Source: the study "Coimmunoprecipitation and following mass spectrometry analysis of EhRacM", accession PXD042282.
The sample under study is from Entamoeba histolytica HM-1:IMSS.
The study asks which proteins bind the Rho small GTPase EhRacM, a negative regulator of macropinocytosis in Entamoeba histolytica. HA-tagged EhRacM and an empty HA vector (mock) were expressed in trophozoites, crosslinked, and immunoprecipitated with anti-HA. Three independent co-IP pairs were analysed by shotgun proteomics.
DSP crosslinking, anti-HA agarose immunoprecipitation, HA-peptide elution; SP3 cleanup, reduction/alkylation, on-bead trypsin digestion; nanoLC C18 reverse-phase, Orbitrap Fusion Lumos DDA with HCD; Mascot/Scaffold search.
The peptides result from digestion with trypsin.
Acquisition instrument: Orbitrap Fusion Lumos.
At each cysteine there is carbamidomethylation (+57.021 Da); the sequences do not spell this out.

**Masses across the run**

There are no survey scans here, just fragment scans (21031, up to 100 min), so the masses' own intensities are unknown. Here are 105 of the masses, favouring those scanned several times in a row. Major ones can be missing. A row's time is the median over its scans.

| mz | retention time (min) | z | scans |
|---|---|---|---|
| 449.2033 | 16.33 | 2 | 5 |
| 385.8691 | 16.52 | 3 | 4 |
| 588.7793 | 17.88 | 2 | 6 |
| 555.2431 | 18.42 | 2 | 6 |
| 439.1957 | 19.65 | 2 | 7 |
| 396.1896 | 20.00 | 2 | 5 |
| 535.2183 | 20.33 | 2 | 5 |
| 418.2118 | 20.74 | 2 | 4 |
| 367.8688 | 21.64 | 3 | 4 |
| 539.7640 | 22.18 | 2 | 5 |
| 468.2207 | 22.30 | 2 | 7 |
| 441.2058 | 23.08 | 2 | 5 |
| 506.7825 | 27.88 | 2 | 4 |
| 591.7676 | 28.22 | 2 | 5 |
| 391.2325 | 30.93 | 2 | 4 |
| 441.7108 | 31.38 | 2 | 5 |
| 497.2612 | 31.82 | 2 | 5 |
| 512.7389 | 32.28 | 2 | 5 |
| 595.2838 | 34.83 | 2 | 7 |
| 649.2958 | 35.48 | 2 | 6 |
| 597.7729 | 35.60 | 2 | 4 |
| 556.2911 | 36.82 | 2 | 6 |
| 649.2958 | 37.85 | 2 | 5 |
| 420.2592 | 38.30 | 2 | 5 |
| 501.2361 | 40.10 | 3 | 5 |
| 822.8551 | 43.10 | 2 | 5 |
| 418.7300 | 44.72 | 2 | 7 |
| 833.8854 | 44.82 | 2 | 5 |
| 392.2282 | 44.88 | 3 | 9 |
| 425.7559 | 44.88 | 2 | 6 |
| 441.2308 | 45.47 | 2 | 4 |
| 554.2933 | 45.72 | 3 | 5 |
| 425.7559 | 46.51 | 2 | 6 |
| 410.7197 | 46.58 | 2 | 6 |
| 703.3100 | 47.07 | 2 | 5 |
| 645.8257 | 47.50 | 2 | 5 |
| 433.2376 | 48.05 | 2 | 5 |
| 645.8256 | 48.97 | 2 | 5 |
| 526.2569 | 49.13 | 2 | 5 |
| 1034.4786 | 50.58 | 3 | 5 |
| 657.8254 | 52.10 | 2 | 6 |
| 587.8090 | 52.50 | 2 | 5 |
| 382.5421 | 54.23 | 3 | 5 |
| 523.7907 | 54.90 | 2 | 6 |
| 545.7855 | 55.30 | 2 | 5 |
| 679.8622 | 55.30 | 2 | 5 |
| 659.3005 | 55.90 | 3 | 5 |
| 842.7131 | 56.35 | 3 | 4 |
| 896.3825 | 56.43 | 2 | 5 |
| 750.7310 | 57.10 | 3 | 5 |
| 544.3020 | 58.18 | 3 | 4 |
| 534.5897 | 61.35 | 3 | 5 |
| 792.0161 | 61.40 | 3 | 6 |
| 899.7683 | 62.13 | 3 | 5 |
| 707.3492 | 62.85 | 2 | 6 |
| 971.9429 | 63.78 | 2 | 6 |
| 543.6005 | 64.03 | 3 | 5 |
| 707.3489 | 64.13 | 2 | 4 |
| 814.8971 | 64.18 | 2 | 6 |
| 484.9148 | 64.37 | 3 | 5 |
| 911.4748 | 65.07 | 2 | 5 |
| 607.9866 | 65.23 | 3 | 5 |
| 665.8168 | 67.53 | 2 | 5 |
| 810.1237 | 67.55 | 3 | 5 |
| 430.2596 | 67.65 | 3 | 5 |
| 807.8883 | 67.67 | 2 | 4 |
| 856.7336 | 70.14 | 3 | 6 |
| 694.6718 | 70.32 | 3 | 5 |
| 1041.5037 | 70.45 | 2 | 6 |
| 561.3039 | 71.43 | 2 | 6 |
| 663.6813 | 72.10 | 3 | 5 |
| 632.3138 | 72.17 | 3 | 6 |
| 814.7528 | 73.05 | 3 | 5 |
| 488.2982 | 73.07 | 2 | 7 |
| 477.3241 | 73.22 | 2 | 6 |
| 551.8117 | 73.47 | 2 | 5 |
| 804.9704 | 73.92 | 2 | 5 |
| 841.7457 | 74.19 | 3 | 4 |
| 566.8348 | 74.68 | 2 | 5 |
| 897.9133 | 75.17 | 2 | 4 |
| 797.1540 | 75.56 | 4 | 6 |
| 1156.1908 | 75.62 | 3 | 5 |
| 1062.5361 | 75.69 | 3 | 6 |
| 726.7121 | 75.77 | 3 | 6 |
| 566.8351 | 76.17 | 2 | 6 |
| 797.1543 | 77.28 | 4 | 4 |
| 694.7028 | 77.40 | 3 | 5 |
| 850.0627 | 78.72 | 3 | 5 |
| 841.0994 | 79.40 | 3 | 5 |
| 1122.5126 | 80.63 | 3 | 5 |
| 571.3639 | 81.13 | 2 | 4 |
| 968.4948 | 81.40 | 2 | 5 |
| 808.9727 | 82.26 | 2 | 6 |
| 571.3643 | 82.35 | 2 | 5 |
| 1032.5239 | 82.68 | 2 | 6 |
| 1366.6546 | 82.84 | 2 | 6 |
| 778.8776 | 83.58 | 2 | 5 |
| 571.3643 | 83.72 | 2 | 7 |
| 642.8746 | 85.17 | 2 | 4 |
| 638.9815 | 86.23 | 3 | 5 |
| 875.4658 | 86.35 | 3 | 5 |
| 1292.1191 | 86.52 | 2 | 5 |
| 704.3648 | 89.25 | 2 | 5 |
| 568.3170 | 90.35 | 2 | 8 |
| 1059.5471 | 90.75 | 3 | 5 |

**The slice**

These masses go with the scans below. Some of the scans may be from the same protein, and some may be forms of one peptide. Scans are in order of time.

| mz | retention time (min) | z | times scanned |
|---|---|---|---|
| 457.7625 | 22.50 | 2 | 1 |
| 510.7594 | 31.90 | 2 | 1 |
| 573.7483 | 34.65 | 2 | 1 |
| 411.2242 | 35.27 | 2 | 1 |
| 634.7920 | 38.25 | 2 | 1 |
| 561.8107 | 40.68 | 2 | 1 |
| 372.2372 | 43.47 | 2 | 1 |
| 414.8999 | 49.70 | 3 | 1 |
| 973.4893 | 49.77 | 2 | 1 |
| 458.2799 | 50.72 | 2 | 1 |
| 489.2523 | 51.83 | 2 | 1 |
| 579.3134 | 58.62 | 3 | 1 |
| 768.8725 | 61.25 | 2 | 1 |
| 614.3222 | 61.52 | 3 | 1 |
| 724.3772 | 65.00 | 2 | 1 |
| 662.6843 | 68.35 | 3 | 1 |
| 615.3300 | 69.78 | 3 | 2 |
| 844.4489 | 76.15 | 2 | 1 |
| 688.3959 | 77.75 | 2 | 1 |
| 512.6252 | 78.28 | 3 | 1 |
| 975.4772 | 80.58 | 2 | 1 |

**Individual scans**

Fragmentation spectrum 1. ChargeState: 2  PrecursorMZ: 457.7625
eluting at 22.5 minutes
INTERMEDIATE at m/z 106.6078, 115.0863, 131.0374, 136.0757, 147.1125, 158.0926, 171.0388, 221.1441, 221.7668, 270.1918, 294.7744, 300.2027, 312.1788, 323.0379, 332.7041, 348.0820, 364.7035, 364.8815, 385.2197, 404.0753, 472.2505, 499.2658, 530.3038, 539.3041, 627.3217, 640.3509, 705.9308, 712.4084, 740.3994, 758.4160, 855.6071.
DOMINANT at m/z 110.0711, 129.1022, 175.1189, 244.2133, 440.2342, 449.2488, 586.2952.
What it could be:
#1 RLDNQIR (0.99)
Protein: 5'-3' exoribonuclease (EHI_133330, C4MB40)
Peaks accounted for: 175.1189 (y1 +R) | 530.3038 (y4 +NQI) | 758.4160 (y6 +LD) | 270.1918 (b2 +RL) | 385.2197 (b3 +D) | 499.2658 (b4 +N) | 627.3217 (b5 +Q) | 740.3994 (b6 +I) | 158.0926 (y1-NH3) | 712.4084 (a6) | 449.2488 (p-NH3++)

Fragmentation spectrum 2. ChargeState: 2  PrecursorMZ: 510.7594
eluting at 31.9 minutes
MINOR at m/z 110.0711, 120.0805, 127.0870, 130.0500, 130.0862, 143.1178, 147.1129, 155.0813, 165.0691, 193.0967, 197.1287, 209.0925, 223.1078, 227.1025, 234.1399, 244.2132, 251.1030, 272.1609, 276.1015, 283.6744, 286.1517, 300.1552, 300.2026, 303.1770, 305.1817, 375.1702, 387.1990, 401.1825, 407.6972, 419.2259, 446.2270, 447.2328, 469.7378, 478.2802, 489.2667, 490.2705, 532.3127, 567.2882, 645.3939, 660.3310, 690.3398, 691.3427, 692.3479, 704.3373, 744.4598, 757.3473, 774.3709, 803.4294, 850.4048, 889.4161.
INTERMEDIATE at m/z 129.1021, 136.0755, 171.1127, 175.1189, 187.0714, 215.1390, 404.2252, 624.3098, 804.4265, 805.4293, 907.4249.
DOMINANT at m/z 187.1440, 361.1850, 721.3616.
What it could be:
#1 LGEPGYTQR (0.99)
Protein: 5'-3' exoribonuclease (EHI_133330, C4MB40)
Peaks accounted for: 175.1189 (y1 +R) | 303.1770 (y2 +Q) | 404.2252 (y3 +T) | 567.2882 (y4 +Y) | 624.3098 (y5 +G) | 721.3616 (y6 +P) | 361.1850 (y6++) | 850.4048 (y7 +E) | 907.4249 (y8 +G) | 171.1127 (b2 +LG) | 300.1552 (b3 +E) | 286.1517 (y2-NH3) | 387.1990 (y3-NH3) | 704.3373 (y6-NH3) | 889.4161 (y8-H2O) | 143.1178 (a2) | 272.1609 (a3) | 127.0870 (int(PG-CO)) | 155.0813 (int(PG)) | 187.0714 (int(GE)) | 209.0925 (int(EP-H2O)) | 227.1025 (int(EP)) | 136.0755 (imm. Y)

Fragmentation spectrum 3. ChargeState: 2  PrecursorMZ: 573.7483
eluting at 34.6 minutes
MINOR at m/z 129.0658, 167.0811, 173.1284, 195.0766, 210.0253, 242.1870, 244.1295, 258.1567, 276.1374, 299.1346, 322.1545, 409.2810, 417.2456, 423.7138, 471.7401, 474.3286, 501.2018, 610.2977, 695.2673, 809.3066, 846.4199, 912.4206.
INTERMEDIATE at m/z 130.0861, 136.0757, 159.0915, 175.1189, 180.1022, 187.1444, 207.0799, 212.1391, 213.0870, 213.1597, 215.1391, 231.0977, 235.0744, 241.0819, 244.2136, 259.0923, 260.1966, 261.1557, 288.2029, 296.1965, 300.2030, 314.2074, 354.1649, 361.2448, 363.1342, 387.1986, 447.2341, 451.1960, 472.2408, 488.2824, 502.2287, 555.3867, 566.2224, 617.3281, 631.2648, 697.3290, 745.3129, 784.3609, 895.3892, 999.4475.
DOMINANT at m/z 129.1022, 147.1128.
What it could be:
#1 M[Oxidation]SQSSYWNK (0.99)
Protein: 5'-3' exoribonuclease (EHI_133330, C4MB40)
Peaks accounted for: 147.1128 (y1 +K) | 261.1557 (y2 +N) | 447.2341 (y3 +W) | 610.2977 (y4 +Y) | 697.3290 (y5 +S) | 784.3609 (y6 +S) | 912.4206 (y7 +Q) | 999.4475 (y8 +S) | 235.0744 (b2 +M[Oxidation]S) | 363.1342 (b3 +Q) | 129.1022 (y1-H2O) | 130.0861 (y1-NH3) | 244.1295 (y2-NH3) | 895.3892 (y7-NH3) | 299.1346 (b3-CH4SO) | 207.0799 (a2) | 136.0757 (imm. Y) | 159.0915 (imm. W)

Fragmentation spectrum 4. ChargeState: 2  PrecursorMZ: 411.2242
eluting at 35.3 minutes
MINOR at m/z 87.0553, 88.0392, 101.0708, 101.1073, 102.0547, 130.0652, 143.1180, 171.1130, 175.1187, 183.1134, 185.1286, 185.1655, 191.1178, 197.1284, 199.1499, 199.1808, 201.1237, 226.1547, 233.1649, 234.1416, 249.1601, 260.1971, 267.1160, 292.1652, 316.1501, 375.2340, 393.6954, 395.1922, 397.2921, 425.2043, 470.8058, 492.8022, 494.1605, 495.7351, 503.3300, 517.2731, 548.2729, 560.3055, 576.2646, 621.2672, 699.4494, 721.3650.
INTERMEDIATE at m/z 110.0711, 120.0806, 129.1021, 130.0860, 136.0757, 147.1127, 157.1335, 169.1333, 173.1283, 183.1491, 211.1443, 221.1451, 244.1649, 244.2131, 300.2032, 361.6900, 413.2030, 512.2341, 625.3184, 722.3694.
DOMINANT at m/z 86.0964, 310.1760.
What it could be:
#1 VPLSDYK (0.99)
Protein: 5'-3' exoribonuclease (EHI_133330, C4MB40)
Peaks accounted for: 147.1127 (y1 +K) | 310.1760 (y2 +Y) | 425.2043 (y3 +D) | 512.2341 (y4 +S) | 625.3184 (y5 +L) | 722.3694 (y6 +P) | 361.6900 (y6++) | 197.1284 (b2 +VP) | 129.1021 (y1-H2O) | 130.0860 (y1-NH3) | 292.1652 (y2-H2O) | 169.1333 (a2) | 173.1283 (int(LS-CO)) | 183.1134 (int(LS-H2O)) | 183.1491 (int(PL-CO)) | 201.1237 (int(LS)) | 211.1443 (int(PL)) | 316.1501 (int(LSD)) | 413.2030 (int(PLSD)) | 576.2646 (int(PLSDY)) | 86.0964 (imm. L/I) | 88.0392 (imm. D) | 101.1073 (imm. K) | 136.0757 (imm. Y)

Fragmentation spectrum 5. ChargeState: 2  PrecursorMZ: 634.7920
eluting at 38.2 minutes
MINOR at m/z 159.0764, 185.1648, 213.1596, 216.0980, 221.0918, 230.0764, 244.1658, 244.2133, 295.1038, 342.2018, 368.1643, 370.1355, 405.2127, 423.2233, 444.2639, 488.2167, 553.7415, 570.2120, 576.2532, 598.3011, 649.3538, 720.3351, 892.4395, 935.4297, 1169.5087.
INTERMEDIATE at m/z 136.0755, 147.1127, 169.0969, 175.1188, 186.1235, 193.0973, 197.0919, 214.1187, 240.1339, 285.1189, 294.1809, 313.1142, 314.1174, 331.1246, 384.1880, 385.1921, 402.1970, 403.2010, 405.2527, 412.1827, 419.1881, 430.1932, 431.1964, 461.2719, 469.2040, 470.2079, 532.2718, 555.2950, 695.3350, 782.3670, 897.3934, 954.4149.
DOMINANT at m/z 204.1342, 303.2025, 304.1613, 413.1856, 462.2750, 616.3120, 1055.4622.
What it could be:
#1 VNTGDSYIDER (0.99)
Protein: 5'-3' exoribonuclease (EHI_133330, C4MB40)
Peaks accounted for: 175.1188 (y1 +R) | 304.1613 (y2 +E) | 419.1881 (y3 +D) | 532.2718 (y4 +I) | 695.3350 (y5 +Y) | 782.3670 (y6 +S) | 897.3934 (y7 +D) | 954.4149 (y8 +G) | 1055.4622 (y9 +T) | 1169.5087 (y10 +N) | 214.1187 (b2 +VN) | 576.2532 (y10-H2O++) | 197.0919 (b2-NH3) | 469.2040 (b5-H2O) | 186.1235 (a2) | 136.0755 (imm. Y)

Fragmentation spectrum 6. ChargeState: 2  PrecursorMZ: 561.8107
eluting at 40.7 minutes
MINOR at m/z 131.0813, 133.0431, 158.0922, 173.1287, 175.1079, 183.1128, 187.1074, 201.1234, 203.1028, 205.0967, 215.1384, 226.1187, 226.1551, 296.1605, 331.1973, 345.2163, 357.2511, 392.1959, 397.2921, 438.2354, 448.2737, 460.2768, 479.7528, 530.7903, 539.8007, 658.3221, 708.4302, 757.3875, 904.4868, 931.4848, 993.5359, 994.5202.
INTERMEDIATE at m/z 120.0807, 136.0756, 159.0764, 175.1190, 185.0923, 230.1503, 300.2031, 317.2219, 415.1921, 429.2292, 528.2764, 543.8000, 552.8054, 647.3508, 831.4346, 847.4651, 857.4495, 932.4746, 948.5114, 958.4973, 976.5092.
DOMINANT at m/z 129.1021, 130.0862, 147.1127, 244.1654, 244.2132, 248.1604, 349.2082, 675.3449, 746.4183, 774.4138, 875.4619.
What it could be:
#1 REELFVTTK (0.99)
Protein: Aldose reductase, putative (EHI_029620, C4M7W2)
Peaks accounted for: 147.1127 (y1 +K) | 248.1604 (y2 +T) | 349.2082 (y3 +T) | 448.2737 (y4 +V) | 708.4302 (y6 +LF) | 415.1921 (b3 +REE) | 528.2764 (b4 +L) | 675.3449 (b5 +F) | 774.4138 (b6 +V) | 875.4619 (b7 +T) | 438.2354 (b7++) | 976.5092 (b8 +T) | 129.1021 (y1-H2O) | 130.0862 (y1-NH3) | 230.1503 (y2-H2O) | 331.1973 (y3-H2O) | 948.5114 (y8-H2O) | 658.3221 (b5-NH3) | 757.3875 (b6-NH3) | 857.4495 (b7-H2O) | 429.2292 (b7-H2O++) | 958.4973 (b8-H2O) | 479.7528 (b8-H2O++) | 647.3508 (a5) | 746.4183 (a6) | 847.4651 (a7) | 552.8054 (p-H2O++) | 173.1287 (int(VT-CO)) | 175.1079 (int(TT-CO)) | 183.1128 (int(VT-H2O)) | 185.0923 (int(TT-H2O)) | 201.1234 (int(VT)) | 203.1028 (int(TT)) | 120.0807 (imm. F)

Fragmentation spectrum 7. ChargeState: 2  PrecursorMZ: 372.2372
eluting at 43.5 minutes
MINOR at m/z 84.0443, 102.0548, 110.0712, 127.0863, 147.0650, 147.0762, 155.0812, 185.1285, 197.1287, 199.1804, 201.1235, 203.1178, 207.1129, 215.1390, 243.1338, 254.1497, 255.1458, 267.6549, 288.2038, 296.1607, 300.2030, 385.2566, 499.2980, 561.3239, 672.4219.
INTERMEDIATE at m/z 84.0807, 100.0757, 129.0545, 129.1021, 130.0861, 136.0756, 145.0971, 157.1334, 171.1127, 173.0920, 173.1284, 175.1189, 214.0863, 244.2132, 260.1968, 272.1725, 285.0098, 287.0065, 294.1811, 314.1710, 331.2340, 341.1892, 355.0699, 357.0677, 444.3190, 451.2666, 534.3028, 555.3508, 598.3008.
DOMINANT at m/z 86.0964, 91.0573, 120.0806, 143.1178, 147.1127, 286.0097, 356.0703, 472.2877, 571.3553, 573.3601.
What it could be:
#1 AVEIAIK (0.99)
Protein: Aldose reductase, putative (EHI_029620, C4M7W2)
Peaks accounted for: 147.1127 (y1 +K) | 260.1968 (y2 +I) | 331.2340 (y3 +A) | 444.3190 (y4 +I) | 573.3601 (y5 +E) | 171.1127 (b2 +AV) | 129.1021 (y1-H2O) | 130.0861 (y1-NH3) | 555.3508 (y5-H2O) | 143.1178 (a2) | 296.1607 (int(EIA-H2O)) | 314.1710 (int(EIA)) | 84.0443 (imm. E-H2O) | 84.0807 (imm. K-NH3) | 86.0964 (imm. L/I) | 102.0548 (imm. E)

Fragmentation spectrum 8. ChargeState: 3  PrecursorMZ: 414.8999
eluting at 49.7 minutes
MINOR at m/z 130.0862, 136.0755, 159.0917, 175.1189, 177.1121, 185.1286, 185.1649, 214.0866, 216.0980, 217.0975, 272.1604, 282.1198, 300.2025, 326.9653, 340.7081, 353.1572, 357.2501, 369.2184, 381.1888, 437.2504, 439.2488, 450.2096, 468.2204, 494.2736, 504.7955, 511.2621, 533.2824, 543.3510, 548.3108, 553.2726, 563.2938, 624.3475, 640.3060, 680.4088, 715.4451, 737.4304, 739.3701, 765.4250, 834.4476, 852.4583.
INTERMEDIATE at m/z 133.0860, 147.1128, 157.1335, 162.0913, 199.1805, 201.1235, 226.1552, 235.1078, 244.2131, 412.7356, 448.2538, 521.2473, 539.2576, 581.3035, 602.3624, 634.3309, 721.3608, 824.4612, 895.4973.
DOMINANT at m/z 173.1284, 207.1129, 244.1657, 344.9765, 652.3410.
What it could be:
#1 FSIASGHSVIPK (0.99)
Protein: Aldose reductase, putative (EHI_029620, C4M7W2)
Peaks accounted for: 147.1128 (y1 +K) | 244.1657 (y2 +P) | 357.2501 (y3 +I) | 543.3510 (y5 +SV) | 680.4088 (y6 +H) | 340.7081 (y6++) | 737.4304 (y7 +G) | 369.2184 (y7++) | 824.4612 (y8 +S) | 412.7356 (y8++) | 895.4973 (y9 +A) | 448.2538 (y9++) | 504.7955 (y10++ +I) | 548.3108 (y11++ +S) | 235.1078 (b2 +FS) | 130.0862 (y1-NH3) | 226.1552 (y2-H2O) | 439.2488 (y9-H2O++) | 217.0975 (b2-H2O) | 207.1129 (a2) | 216.0980 (int(ASG)) | 272.1604 (int(SIA)) | 282.1198 (int(SGH)) | 353.1572 (int(ASGH)) | 381.1888 (int(GHSV)) | 437.2504 (int(HSVI))

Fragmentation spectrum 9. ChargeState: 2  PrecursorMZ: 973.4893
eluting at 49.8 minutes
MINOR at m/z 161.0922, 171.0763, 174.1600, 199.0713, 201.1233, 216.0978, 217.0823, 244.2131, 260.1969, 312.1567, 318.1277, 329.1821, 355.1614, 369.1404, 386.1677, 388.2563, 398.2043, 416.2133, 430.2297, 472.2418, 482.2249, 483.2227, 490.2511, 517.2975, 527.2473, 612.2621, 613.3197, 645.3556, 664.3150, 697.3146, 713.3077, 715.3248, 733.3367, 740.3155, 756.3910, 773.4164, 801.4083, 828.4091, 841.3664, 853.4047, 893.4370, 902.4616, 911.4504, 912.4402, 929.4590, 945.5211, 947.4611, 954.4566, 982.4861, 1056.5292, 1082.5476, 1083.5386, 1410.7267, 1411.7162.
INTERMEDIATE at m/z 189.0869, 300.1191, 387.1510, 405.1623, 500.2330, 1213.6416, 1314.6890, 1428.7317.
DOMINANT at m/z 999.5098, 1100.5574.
What it could be:
#1 STESINTLTPEQQEQLK (0.99)
Protein: 5'-3' exoribonuclease (EHI_133330, C4MB40)
Peaks accounted for: 260.1969 (y2 +LK) | 388.2563 (y3 +Q) | 517.2975 (y4 +E) | 645.3556 (y5 +Q) | 773.4164 (y6 +Q) | 902.4616 (y7 +E) | 999.5098 (y8 +P) | 1100.5574 (y9 +T) | 1213.6416 (y10 +L) | 1314.6890 (y11 +T) | 1428.7317 (y12 +N) | 189.0869 (b2 +ST) | 318.1277 (b3 +E) | 405.1623 (b4 +S) | 733.3367 (b7 +INT) | 947.4611 (b9 +LT) | 756.3910 (y6-NH3) | 982.4861 (y8-NH3) | 1082.5476 (y9-H2O) | 1083.5386 (y9-NH3) | 1410.7267 (y12-H2O) | 1411.7162 (y12-NH3) | 171.0763 (b2-H2O) | 300.1191 (b3-H2O) | 387.1510 (b4-H2O) | 500.2330 (b5-H2O) | 715.3248 (b7-H2O) | 828.4091 (b8-H2O) | 929.4590 (b9-H2O) | 161.0922 (a2) | 199.0713 (int(ES-H2O)) | 201.1233 (int(SI)) | 216.0978 (int(NT)) | 217.0823 (int(ES)) | 329.1821 (int(INT)) | 355.1614 (int(PEQ)) | 386.1677 (int(EQQ)) | 416.2133 (int(SINT)) | 430.2297 (int(NTLT)) | 483.2227 (int(PEQQ)) | 612.2621 (int(PEQQE)) | 740.3155 (int(PEQQEQ))

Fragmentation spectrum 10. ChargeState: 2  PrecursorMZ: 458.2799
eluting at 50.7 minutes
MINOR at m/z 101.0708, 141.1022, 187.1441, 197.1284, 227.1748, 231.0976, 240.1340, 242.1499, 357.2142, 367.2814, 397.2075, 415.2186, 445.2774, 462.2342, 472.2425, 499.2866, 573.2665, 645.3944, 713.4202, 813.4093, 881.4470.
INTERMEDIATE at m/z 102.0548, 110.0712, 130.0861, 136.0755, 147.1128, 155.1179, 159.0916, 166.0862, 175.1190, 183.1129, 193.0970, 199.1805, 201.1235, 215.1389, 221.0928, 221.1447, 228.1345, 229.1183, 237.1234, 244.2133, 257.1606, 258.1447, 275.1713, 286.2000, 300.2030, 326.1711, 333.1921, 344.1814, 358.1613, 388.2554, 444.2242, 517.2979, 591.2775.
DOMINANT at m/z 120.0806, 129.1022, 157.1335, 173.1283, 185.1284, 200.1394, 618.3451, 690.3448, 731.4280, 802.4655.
What it could be:
#1 LALTELQK (0.99)
Protein: ADP ribosylation factor, putative (EHI_073440, C4LXK8)
Peaks accounted for: 147.1128 (y1 +K) | 275.1713 (y2 +Q) | 388.2554 (y3 +L) | 517.2979 (y4 +E) | 618.3451 (y5 +T) | 731.4280 (y6 +L) | 802.4655 (y7 +A) | 185.1284 (b2 +LA) | 129.1022 (y1-H2O) | 130.0861 (y1-NH3) | 257.1606 (y2-H2O) | 258.1447 (y2-NH3) | 499.2866 (y4-H2O) | 713.4202 (y6-H2O) | 357.2142 (y6-H2O++) | 157.1335 (a2) | 326.1711 (int(LTE-H2O)) | 344.1814 (int(LTE)) | 415.2186 (int(ALTE)) | 472.2425 (int(TELQ)) | 101.0708 (imm. Q) | 102.0548 (imm. E)

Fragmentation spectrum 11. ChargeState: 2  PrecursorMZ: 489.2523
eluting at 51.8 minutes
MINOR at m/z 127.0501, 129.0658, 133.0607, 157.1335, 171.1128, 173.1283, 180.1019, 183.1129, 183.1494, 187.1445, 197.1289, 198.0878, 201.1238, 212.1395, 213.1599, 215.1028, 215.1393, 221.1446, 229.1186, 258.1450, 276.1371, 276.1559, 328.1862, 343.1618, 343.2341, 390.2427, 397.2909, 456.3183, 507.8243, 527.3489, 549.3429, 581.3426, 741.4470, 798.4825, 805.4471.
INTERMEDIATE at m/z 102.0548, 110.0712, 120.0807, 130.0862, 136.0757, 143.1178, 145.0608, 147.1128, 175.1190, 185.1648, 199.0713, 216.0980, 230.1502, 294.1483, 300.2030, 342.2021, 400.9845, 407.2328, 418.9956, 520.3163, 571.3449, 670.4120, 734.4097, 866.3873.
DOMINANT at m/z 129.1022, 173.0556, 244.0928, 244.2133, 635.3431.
What it could be:
#1 DGAVDLLM[Oxidation]K (0.99)
Protein: 5'-3' exoribonuclease (EHI_133330, C4MB40)
Peaks accounted for: 147.1128 (y1 +K) | 294.1483 (y2 +M[Oxidation]) | 407.2328 (y3 +L) | 520.3163 (y4 +L) | 635.3431 (y5 +D) | 734.4097 (y6 +V) | 805.4471 (y7 +A) | 173.0556 (b2 +DG) | 244.0928 (b3 +A) | 343.1618 (b4 +V) | 129.1022 (y1-H2O) | 130.0862 (y1-NH3) | 230.1502 (y2-CH4SO) | 276.1371 (y2-H2O) | 343.2341 (y3-CH4SO) | 456.3183 (y4-CH4SO) | 571.3449 (y5-CH4SO) | 670.4120 (y6-CH4SO) | 741.4470 (y7-CH4SO) | 145.0608 (a2) | 216.0980 (a3) | 328.1862 (int(VDL)) | 342.2021 (int(DLL))

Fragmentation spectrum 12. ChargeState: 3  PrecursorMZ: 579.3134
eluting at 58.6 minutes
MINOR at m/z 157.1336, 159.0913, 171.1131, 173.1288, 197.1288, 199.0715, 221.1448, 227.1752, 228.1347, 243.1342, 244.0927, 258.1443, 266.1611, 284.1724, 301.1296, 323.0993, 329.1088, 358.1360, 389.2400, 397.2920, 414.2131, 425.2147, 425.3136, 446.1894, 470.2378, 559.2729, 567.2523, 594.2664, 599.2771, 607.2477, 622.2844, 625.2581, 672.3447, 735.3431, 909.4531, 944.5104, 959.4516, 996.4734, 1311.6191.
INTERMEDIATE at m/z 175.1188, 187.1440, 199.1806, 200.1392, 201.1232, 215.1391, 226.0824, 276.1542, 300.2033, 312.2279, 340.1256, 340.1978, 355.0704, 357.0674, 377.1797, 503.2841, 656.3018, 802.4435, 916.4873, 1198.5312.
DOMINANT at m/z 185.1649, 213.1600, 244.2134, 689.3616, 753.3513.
What it could be:
#1 LVVILSDSGVPGEGEHK (0.99)
Protein: 5'-3' exoribonuclease (EHI_133330, C4MB40)
Peaks accounted for: 284.1724 (y2 +HK) | 470.2378 (y4 +GE) | 599.2771 (y5 +E) | 656.3018 (y6 +G) | 753.3513 (y7 +P) | 377.1797 (y7++) | 909.4531 (y9 +GV) | 996.4734 (y10 +S) | 1198.5312 (y12 +SD) | 1311.6191 (y13 +L) | 213.1600 (b2 +LV) | 312.2279 (b3 +V) | 425.3136 (b4 +I) | 266.1611 (y2-H2O) | 735.3431 (y7-H2O) | 185.1649 (a2) | 226.0824 (int(GEG-H2O)) | 244.0927 (int(GEG)) | 607.2477 (int(PGEGEH))

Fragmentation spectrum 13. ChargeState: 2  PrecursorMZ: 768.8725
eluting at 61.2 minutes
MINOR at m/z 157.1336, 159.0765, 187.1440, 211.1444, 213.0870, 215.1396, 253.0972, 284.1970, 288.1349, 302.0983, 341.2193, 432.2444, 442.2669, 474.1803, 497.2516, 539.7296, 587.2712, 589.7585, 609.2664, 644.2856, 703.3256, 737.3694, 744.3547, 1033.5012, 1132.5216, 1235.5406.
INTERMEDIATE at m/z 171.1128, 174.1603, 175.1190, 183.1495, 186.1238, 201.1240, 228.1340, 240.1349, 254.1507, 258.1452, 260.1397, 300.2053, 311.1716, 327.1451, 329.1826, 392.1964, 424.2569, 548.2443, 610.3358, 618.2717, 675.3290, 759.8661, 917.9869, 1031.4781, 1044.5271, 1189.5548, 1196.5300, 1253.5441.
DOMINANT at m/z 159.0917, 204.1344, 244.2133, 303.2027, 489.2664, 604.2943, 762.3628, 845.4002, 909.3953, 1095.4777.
What it could be:
#1 LGLGTWM[Oxidation]SAN[Deamidated]GEVGK (0.99)
Protein: Aldose reductase, putative (EHI_029620, C4M7W2)
Peaks accounted for: 204.1344 (y2 +GK) | 303.2027 (y3 +V) | 432.2444 (y4 +E) | 489.2664 (y5 +G) | 604.2943 (y6 +N[Deamidated]) | 675.3290 (y7 +A) | 762.3628 (y8 +S) | 909.3953 (y9 +M[Oxidation]) | 1095.4777 (y10 +W) | 548.2443 (y10++) | 1196.5300 (y11 +T) | 1253.5441 (y12 +G) | 171.1128 (b2 +LG) | 284.1970 (b3 +L) | 341.2193 (b4 +G) | 442.2669 (b5 +T) | 186.1238 (y2-H2O) | 587.2712 (y6-NH3) | 744.3547 (y8-H2O) | 845.4002 (y9-CH4SO) | 1031.4781 (y10-CH4SO) | 539.7296 (y10-NH3++) | 1132.5216 (y11-CH4SO) | 589.7585 (y11-H2O++) | 1189.5548 (y12-CH4SO) | 1235.5406 (y12-H2O) | 618.2717 (y12-H2O++) | 703.3256 (y14-H2O++) | 424.2569 (b5-H2O) | 610.3358 (b6-H2O) | 759.8661 (p-H2O++) | 159.0765 (int(GT)) | 228.1340 (int(GLG)) | 260.1397 (int(TW-CO)) | 288.1349 (int(TW)) | 302.0983 (int(N[Deamidated]GE)) | 329.1826 (int(GLGT)) | 159.0917 (imm. W)

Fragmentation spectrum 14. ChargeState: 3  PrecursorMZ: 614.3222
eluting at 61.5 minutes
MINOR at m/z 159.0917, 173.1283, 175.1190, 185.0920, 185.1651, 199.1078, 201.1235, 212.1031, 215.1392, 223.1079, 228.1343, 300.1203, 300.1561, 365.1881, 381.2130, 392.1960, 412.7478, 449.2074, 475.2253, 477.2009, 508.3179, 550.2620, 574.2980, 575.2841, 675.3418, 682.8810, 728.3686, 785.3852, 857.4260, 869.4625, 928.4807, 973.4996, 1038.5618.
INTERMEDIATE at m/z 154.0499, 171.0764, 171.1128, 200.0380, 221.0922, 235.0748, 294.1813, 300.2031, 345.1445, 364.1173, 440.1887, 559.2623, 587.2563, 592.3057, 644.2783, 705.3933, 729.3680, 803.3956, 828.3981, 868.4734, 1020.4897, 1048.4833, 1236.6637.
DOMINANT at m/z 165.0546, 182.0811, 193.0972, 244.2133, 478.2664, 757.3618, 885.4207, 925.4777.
What it could be:
#1 SM[Oxidation]EIKPTIGYLNPSFK (0.99)
Protein: ADP ribosylation factor, putative (EHI_073440, C4LXK8)
Peaks accounted for: 294.1813 (y2 +FK) | 381.2130 (y3 +S) | 478.2664 (y4 +P) | 592.3057 (y5 +N) | 705.3933 (y6 +L) | 925.4777 (y8 +GY) | 1038.5618 (y9 +I) | 1236.6637 (y11 +PT) | 682.8810 (y12++ +K) | 235.0748 (b2 +SM[Oxidation]) | 364.1173 (b3 +E) | 477.2009 (b4 +I) | 803.3956 (b7 +KPT) | 973.4996 (b9 +IG) | 574.2980 (y5-H2O) | 575.2841 (y5-NH3) | 171.0764 (b2-CH4SO) | 300.1203 (b3-CH4SO) | 785.3852 (b7-H2O) | 449.2074 (a4)

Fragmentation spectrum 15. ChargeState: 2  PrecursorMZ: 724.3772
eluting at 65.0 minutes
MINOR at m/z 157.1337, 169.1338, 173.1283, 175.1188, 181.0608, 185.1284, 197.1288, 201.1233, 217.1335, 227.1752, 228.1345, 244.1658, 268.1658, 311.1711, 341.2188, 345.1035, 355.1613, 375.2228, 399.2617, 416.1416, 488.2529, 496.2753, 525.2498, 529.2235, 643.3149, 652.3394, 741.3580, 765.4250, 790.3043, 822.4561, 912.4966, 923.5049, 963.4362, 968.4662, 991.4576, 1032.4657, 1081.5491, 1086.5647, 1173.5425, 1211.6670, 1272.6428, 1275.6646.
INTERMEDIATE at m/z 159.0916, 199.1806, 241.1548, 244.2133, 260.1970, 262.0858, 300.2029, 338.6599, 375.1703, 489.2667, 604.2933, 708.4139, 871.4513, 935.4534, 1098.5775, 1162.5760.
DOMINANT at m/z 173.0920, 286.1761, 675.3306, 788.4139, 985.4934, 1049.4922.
What it could be:
#1 TALLNM[Oxidation]LADNDLK (0.99)
Protein: ADP ribosylation factor, putative (EHI_073440, C4LXK8)
Peaks accounted for: 260.1970 (y2 +LK) | 375.2228 (y3 +D) | 489.2667 (y4 +N) | 604.2933 (y5 +D) | 675.3306 (y6 +A) | 788.4139 (y7 +L) | 935.4534 (y8 +M[Oxidation]) | 1049.4922 (y9 +N) | 525.2498 (y9++) | 1162.5760 (y10 +L) | 1275.6646 (y11 +L) | 173.0920 (b2 +TA) | 286.1761 (b3 +L) | 399.2617 (b4 +L) | 871.4513 (y8-CH4SO) | 985.4934 (y9-CH4SO) | 1032.4657 (y9-NH3) | 1098.5775 (y10-CH4SO) | 1211.6670 (y11-CH4SO) | 268.1658 (b3-H2O) | 496.2753 (b5-NH3) | 643.3149 (b6-NH3) | 157.1337 (int(AL-CO)) | 185.1284 (int(AL)) | 199.1806 (int(LL-CO)) | 227.1752 (int(LL)) | 228.1345 (int(LN)) | 262.0858 (int(NM[Oxidation])) | 341.2188 (int(LLN)) | 345.1035 (int(DND)) | 375.1703 (int(LNM[Oxidation])) | 416.1416 (int(ADND)) | 488.2529 (int(LLNM[Oxidation]))

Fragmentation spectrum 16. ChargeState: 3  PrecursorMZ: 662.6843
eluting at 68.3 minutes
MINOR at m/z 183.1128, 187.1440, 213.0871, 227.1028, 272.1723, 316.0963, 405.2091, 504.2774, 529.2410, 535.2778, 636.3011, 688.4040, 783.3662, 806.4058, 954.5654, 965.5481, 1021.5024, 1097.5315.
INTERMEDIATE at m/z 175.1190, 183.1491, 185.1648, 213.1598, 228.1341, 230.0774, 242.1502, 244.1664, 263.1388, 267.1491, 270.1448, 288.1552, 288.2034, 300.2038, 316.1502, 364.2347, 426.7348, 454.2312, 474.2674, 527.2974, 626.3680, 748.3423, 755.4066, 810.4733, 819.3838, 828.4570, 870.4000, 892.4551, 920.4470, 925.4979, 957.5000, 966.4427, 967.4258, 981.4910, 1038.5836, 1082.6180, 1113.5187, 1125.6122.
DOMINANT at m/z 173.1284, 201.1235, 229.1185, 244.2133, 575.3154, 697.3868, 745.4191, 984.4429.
What it could be:
#1 LLHYVEPIEM[Oxidation]GLTGELR (0.99)
Protein: 5'-3' exoribonuclease (EHI_133330, C4MB40)
Peaks accounted for: 175.1190 (y1 +R) | 288.2034 (y2 +L) | 474.2674 (y4 +GE) | 575.3154 (y5 +T) | 688.4040 (y6 +L) | 745.4191 (y7 +G) | 892.4551 (y8 +M[Oxidation]) | 1021.5024 (y9 +E) | 364.2347 (b3 +LLH) | 527.2974 (b4 +Y) | 626.3680 (b5 +V) | 755.4066 (b6 +E) | 426.7348 (b7++ +P) | 965.5481 (b8 +I) | 828.4570 (y8-CH4SO) | 957.5000 (y9-CH4SO) | 529.2410 (int(HYVE))
Apparently also in the isolation window: DLINSFM[Oxidation]DNIK [z=2] - 229.1185 (b2) | 636.3011 (y5) | 783.3662 (y6) | 870.4000 (y7) | 984.4429 (y8) | 1097.5315 (y9)

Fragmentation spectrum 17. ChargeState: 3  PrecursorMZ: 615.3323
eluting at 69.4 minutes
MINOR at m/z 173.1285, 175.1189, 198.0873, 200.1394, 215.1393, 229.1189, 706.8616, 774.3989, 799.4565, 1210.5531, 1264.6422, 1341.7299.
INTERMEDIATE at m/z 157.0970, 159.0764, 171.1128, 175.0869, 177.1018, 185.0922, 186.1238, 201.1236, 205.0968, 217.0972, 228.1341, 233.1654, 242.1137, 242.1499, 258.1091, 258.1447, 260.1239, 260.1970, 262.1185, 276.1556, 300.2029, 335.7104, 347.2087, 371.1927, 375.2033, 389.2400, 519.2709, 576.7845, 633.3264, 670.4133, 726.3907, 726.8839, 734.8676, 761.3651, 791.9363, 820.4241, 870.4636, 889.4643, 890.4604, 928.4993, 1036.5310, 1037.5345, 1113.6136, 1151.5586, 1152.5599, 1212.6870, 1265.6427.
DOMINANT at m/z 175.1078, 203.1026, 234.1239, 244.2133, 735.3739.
What it could be:
#1 NFLQEVGKEEPAILEK (0.99)
Protein: 5'-3' exoribonuclease (EHI_133330, C4MB40)
Peaks accounted for: 276.1556 (y2 +EK) | 389.2400 (y3 +L) | 670.4133 (y6 +PAI) | 335.7104 (y6++) | 799.4565 (y7 +E) | 928.4993 (y8 +E) | 1113.6136 (y10 +GK) | 1212.6870 (y11 +V) | 1341.7299 (y12 +E) | 791.9363 (y14++ +LQ) | 262.1185 (b2 +NF) | 375.2033 (b3 +L) | 258.1447 (y2-H2O) | 726.3907 (y13-H2O++) | 726.8839 (y13-NH3++) | 234.1239 (a2) | 347.2087 (a3) | 371.1927 (int(LQE))
Apparently also in the isolation window: TTGIGFIDFKDDEAAIK [z=3] - 203.1026 (b2) | 260.1239 (b3) | 260.1970 (y2) | 761.3651 (y7) | 889.4643 (y8) | 1036.5310 (y9) | 1151.5586 (y10) | 1264.6422 (y11)

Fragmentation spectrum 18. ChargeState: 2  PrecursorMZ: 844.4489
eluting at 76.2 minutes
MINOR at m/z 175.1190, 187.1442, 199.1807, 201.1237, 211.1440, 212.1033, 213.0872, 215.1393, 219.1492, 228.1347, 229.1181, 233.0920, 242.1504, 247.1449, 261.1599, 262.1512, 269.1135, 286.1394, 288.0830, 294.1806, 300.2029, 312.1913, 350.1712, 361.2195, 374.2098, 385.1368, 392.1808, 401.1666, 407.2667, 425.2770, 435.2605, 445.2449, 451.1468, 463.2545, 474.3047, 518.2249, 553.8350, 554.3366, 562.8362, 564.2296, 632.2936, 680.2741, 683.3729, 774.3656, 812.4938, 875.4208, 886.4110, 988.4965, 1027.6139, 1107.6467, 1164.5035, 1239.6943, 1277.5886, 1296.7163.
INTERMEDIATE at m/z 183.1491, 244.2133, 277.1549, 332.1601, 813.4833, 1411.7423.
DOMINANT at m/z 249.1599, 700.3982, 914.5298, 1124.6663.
What it could be:
#1 YLDGDPITLPEISVR (0.99)
Protein: 5'-3' exoribonuclease (EHI_133330, C4MB40)
Peaks accounted for: 175.1190 (y1 +R) | 361.2195 (y3 +SV) | 474.3047 (y4 +I) | 700.3982 (y6 +PE) | 813.4833 (y7 +L) | 914.5298 (y8 +T) | 1027.6139 (y9 +I) | 1124.6663 (y10 +P) | 562.8362 (y10++) | 1239.6943 (y11 +D) | 1296.7163 (y12 +G) | 1411.7423 (y13 +D) | 277.1549 (b2 +YL) | 392.1808 (b3 +D) | 564.2296 (b5 +GD) | 774.3656 (b7 +PI) | 875.4208 (b8 +T) | 988.4965 (b9 +L) | 683.3729 (y6-NH3) | 1107.6467 (y10-NH3) | 553.8350 (y10-H2O++) | 249.1599 (a2) | 183.1491 (int(PI-CO)) | 187.1442 (int(IT-CO)) | 201.1237 (int(IS)) | 211.1440 (int(PI)) | 213.0872 (int(DP)) | 215.1393 (int(IT)) | 229.1181 (int(LD)) | 286.1394 (int(LDG)) | 288.0830 (int(DGD)) | 294.1806 (int(PIT-H2O)) | 312.1913 (int(PIT)) | 385.1368 (int(DGDP)) | 401.1666 (int(LDGD)) | 425.2770 (int(PITL)) | 554.3366 (y10-H2O++ 13C)

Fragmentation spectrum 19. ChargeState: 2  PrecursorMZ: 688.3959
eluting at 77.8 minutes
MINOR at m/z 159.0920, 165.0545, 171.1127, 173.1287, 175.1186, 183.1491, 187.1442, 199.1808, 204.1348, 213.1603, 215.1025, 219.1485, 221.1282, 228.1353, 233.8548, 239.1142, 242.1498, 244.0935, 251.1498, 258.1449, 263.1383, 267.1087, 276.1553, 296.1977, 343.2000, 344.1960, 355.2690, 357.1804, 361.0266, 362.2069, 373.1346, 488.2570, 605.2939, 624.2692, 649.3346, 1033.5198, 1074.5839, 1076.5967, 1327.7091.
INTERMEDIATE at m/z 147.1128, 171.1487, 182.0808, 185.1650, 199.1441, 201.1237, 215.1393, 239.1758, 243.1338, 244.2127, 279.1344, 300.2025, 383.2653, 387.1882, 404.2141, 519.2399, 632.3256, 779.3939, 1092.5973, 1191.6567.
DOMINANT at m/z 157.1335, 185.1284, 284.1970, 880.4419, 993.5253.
What it could be:
#1 AIVVLTFIDQEK (0.99)
Protein: 5'-3' exoribonuclease (EHI_133330, C4MB40)
Peaks accounted for: 147.1128 (y1 +K) | 276.1553 (y2 +E) | 404.2141 (y3 +Q) | 519.2399 (y4 +D) | 632.3256 (y5 +I) | 779.3939 (y6 +F) | 880.4419 (y7 +T) | 993.5253 (y8 +L) | 1092.5973 (y9 +V) | 1191.6567 (y10 +V) | 185.1284 (b2 +AI) | 284.1970 (b3 +V) | 383.2653 (b4 +V) | 258.1449 (y2-H2O) | 387.1882 (y3-NH3) | 488.2570 (y8-H2O++) | 1074.5839 (y9-H2O) | 157.1335 (a2) | 355.2690 (a4) | 171.1487 (int(VV-CO)) | 185.1650 (int(IV-CO)) | 187.1442 (int(LT-CO)) | 199.1441 (int(VV)) | 213.1603 (int(IV)) | 215.1393 (int(LT)) | 244.0935 (int(DQ)) | 344.1960 (int(LTF-H2O)) | 362.2069 (int(LTF)) | 373.1346 (int(DQE))

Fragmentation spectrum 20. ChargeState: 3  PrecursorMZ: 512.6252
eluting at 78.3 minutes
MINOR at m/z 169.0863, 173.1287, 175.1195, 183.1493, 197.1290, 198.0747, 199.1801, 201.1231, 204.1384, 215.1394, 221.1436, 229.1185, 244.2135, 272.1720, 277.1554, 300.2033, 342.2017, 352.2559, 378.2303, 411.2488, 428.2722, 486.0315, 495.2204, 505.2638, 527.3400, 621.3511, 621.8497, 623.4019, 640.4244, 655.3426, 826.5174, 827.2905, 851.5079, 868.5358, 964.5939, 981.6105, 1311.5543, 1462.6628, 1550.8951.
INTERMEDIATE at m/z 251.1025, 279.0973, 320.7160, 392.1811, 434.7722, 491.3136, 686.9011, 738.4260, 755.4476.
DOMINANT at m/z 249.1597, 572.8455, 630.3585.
What it could be:
#1 YLDYLIDIVRPR (0.50)
#2 YLDYIIDIVRPR (0.50)
These differ only by I and L, which have the same mass.
Protein: 5'-3' exoribonuclease (EHI_133330, C4MB40)
Peaks accounted for (best match): 175.1195 (y1 +R) | 272.1720 (y2 +P) | 428.2722 (y3 +R) | 527.3400 (y4 +V) | 640.4244 (y5 +I) | 320.7160 (y5++) | 755.4476 (y6 +D) | 378.2303 (y6++) | 868.5358 (y7 +I) | 434.7722 (y7++) | 981.6105 (y8 +L) | 491.3136 (y8++) | 572.8455 (y9++ +Y) | 630.3585 (y10++ +D) | 686.9011 (y11++ +L) | 277.1554 (b2 +YL) | 392.1811 (b3 +D) | 411.2488 (y3-NH3) | 623.4019 (y5-NH3) | 738.4260 (y6-NH3) | 851.5079 (y7-NH3) | 964.5939 (y8-NH3) | 621.3511 (y10-H2O++) | 621.8497 (y10-NH3++) | 249.1597 (a2) | 201.1231 (int(LD-CO)) | 229.1185 (int(LD)) | 251.1025 (int(DY-CO)) | 279.0973 (int(DY)) | 342.2017 (int(LID)) | 505.2638 (int(LDYL))

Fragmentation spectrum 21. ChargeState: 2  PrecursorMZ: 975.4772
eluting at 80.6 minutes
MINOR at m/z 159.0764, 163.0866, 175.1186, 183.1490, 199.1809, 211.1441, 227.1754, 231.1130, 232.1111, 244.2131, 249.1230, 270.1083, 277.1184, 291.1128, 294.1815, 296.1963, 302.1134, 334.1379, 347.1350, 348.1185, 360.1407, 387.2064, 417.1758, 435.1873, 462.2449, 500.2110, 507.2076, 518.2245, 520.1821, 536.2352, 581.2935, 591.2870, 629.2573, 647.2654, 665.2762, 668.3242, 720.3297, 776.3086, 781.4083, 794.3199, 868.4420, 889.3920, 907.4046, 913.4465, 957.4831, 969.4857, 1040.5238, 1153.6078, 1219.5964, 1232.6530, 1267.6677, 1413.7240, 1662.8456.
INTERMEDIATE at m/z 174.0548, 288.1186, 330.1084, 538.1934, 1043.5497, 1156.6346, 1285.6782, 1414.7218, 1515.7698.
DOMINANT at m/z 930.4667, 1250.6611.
What it could be:
#1 TGEFTEEIIPIEETWR (0.50)
#2 TGEFTEEILPIEETWR (0.50)
These differ only by I and L, which have the same mass.
Protein: Aldose reductase, putative (EHI_029620, C4M7W2)
Peaks accounted for (best match): 175.1186 (y1 +R) | 462.2449 (y3 +TW) | 591.2870 (y4 +E) | 720.3297 (y5 +E) | 930.4667 (y7 +PI) | 1043.5497 (y8 +I) | 1156.6346 (y9 +I) | 1285.6782 (y10 +E) | 1414.7218 (y11 +E) | 1515.7698 (y12 +T) | 1662.8456 (y13 +F) | 159.0764 (b2 +TG) | 288.1186 (b3 +E) | 435.1873 (b4 +F) | 536.2352 (b5 +T) | 665.2762 (b6 +E) | 794.3199 (b7 +E) | 907.4046 (b8 +I) | 913.4465 (y7-NH3) | 1267.6677 (y10-H2O) | 270.1083 (b3-H2O) | 417.1758 (b4-H2O) | 518.2245 (b5-H2O) | 647.2654 (b6-H2O) | 776.3086 (b7-H2O) | 889.3920 (b8-H2O) | 183.1490 (int(IP-CO)) | 199.1809 (int(II-CO)) | 211.1441 (int(IP)) | 227.1754 (int(II)) | 231.1130 (int(FT-H2O)) | 249.1230 (int(FT)) | 277.1184 (int(EF)) | 334.1379 (int(GEF)) | 360.1407 (int(TEE)) | 507.2076 (int(EFTE))

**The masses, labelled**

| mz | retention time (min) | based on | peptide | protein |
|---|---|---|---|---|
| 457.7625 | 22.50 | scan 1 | RLDNQIR | 5'-3' exoribonuclease (C4MB40) |
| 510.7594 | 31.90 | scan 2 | LGEPGYTQR | 5'-3' exoribonuclease (C4MB40) |
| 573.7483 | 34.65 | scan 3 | M[Oxidation]SQSSYWNK | 5'-3' exoribonuclease (C4MB40) |
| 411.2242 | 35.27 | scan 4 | VPLSDYK | 5'-3' exoribonuclease (C4MB40) |
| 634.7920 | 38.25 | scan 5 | VNTGDSYIDER | 5'-3' exoribonuclease (C4MB40) |
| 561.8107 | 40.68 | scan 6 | REELFVTTK | Aldose reductase, putative (C4M7W2) |
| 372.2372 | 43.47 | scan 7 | AVEIAIK | Aldose reductase, putative (C4M7W2) |
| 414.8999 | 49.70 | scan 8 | FSIASGHSVIPK | Aldose reductase, putative (C4M7W2) |
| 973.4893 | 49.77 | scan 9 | STESINTLTPEQQEQLK | 5'-3' exoribonuclease (C4MB40) |
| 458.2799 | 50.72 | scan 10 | LALTELQK | ADP ribosylation factor, putative (C4LXK8) |
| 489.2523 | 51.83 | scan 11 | DGAVDLLM[Oxidation]K | 5'-3' exoribonuclease (C4MB40) |
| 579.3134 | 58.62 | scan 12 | LVVILSDSGVPGEGEHK | 5'-3' exoribonuclease (C4MB40) |
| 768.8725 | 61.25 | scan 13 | LGLGTWM[Oxidation]SAN[Deamidated]GEVGK | Aldose reductase, putative (C4M7W2) |
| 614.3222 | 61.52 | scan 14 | SM[Oxidation]EIKPTIGYLNPSFK | ADP ribosylation factor, putative (C4LXK8) |
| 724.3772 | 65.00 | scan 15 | TALLNM[Oxidation]LADNDLK | ADP ribosylation factor, putative (C4LXK8) |
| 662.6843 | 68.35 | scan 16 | LLHYVEPIEM[Oxidation]GLTGELR | 5'-3' exoribonuclease (C4MB40) |
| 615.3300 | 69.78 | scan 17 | NFLQEVGKEEPAILEK | 5'-3' exoribonuclease (C4MB40) |
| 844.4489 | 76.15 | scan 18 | YLDGDPITLPEISVR | 5'-3' exoribonuclease (C4MB40) |
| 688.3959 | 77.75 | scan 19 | AIVVLTFIDQEK | 5'-3' exoribonuclease (C4MB40) |
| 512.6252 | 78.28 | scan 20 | YLDYLIDIVRPR (I or L uncertain) | 5'-3' exoribonuclease (C4MB40) |
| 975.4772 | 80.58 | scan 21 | TGEFTEEIIPIEETWR (I or L uncertain) | Aldose reductase, putative (C4M7W2) |

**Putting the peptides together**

- Scans 1, 2, 3, 4, 5, 9, 11, 12, 16, 17, 18, 19 and 20: 13 peptides of 5'-3' exoribonuclease (EHI_133330, C4MB40). These scans cover residues 108-119, 204-229, 364-372, 397-412, 424-430, 447-463, 494-502, 631-659, 711-717, 769-783 and 800-810 of its 937 residues.
- Scans 6, 7, 8, 13 and 21: 5 peptides of Aldose reductase, putative (EHI_029620, C4M7W2). These scans cover residues 16-37, 70-78, 120-135 and 239-250 of its 305 residues.
- Scans 10, 14 and 15: 3 peptides of ADP ribosylation factor, putative (EHI_073440, C4LXK8). These scans cover residues 27-42, 90-102 and 126-133 of its 171 residues.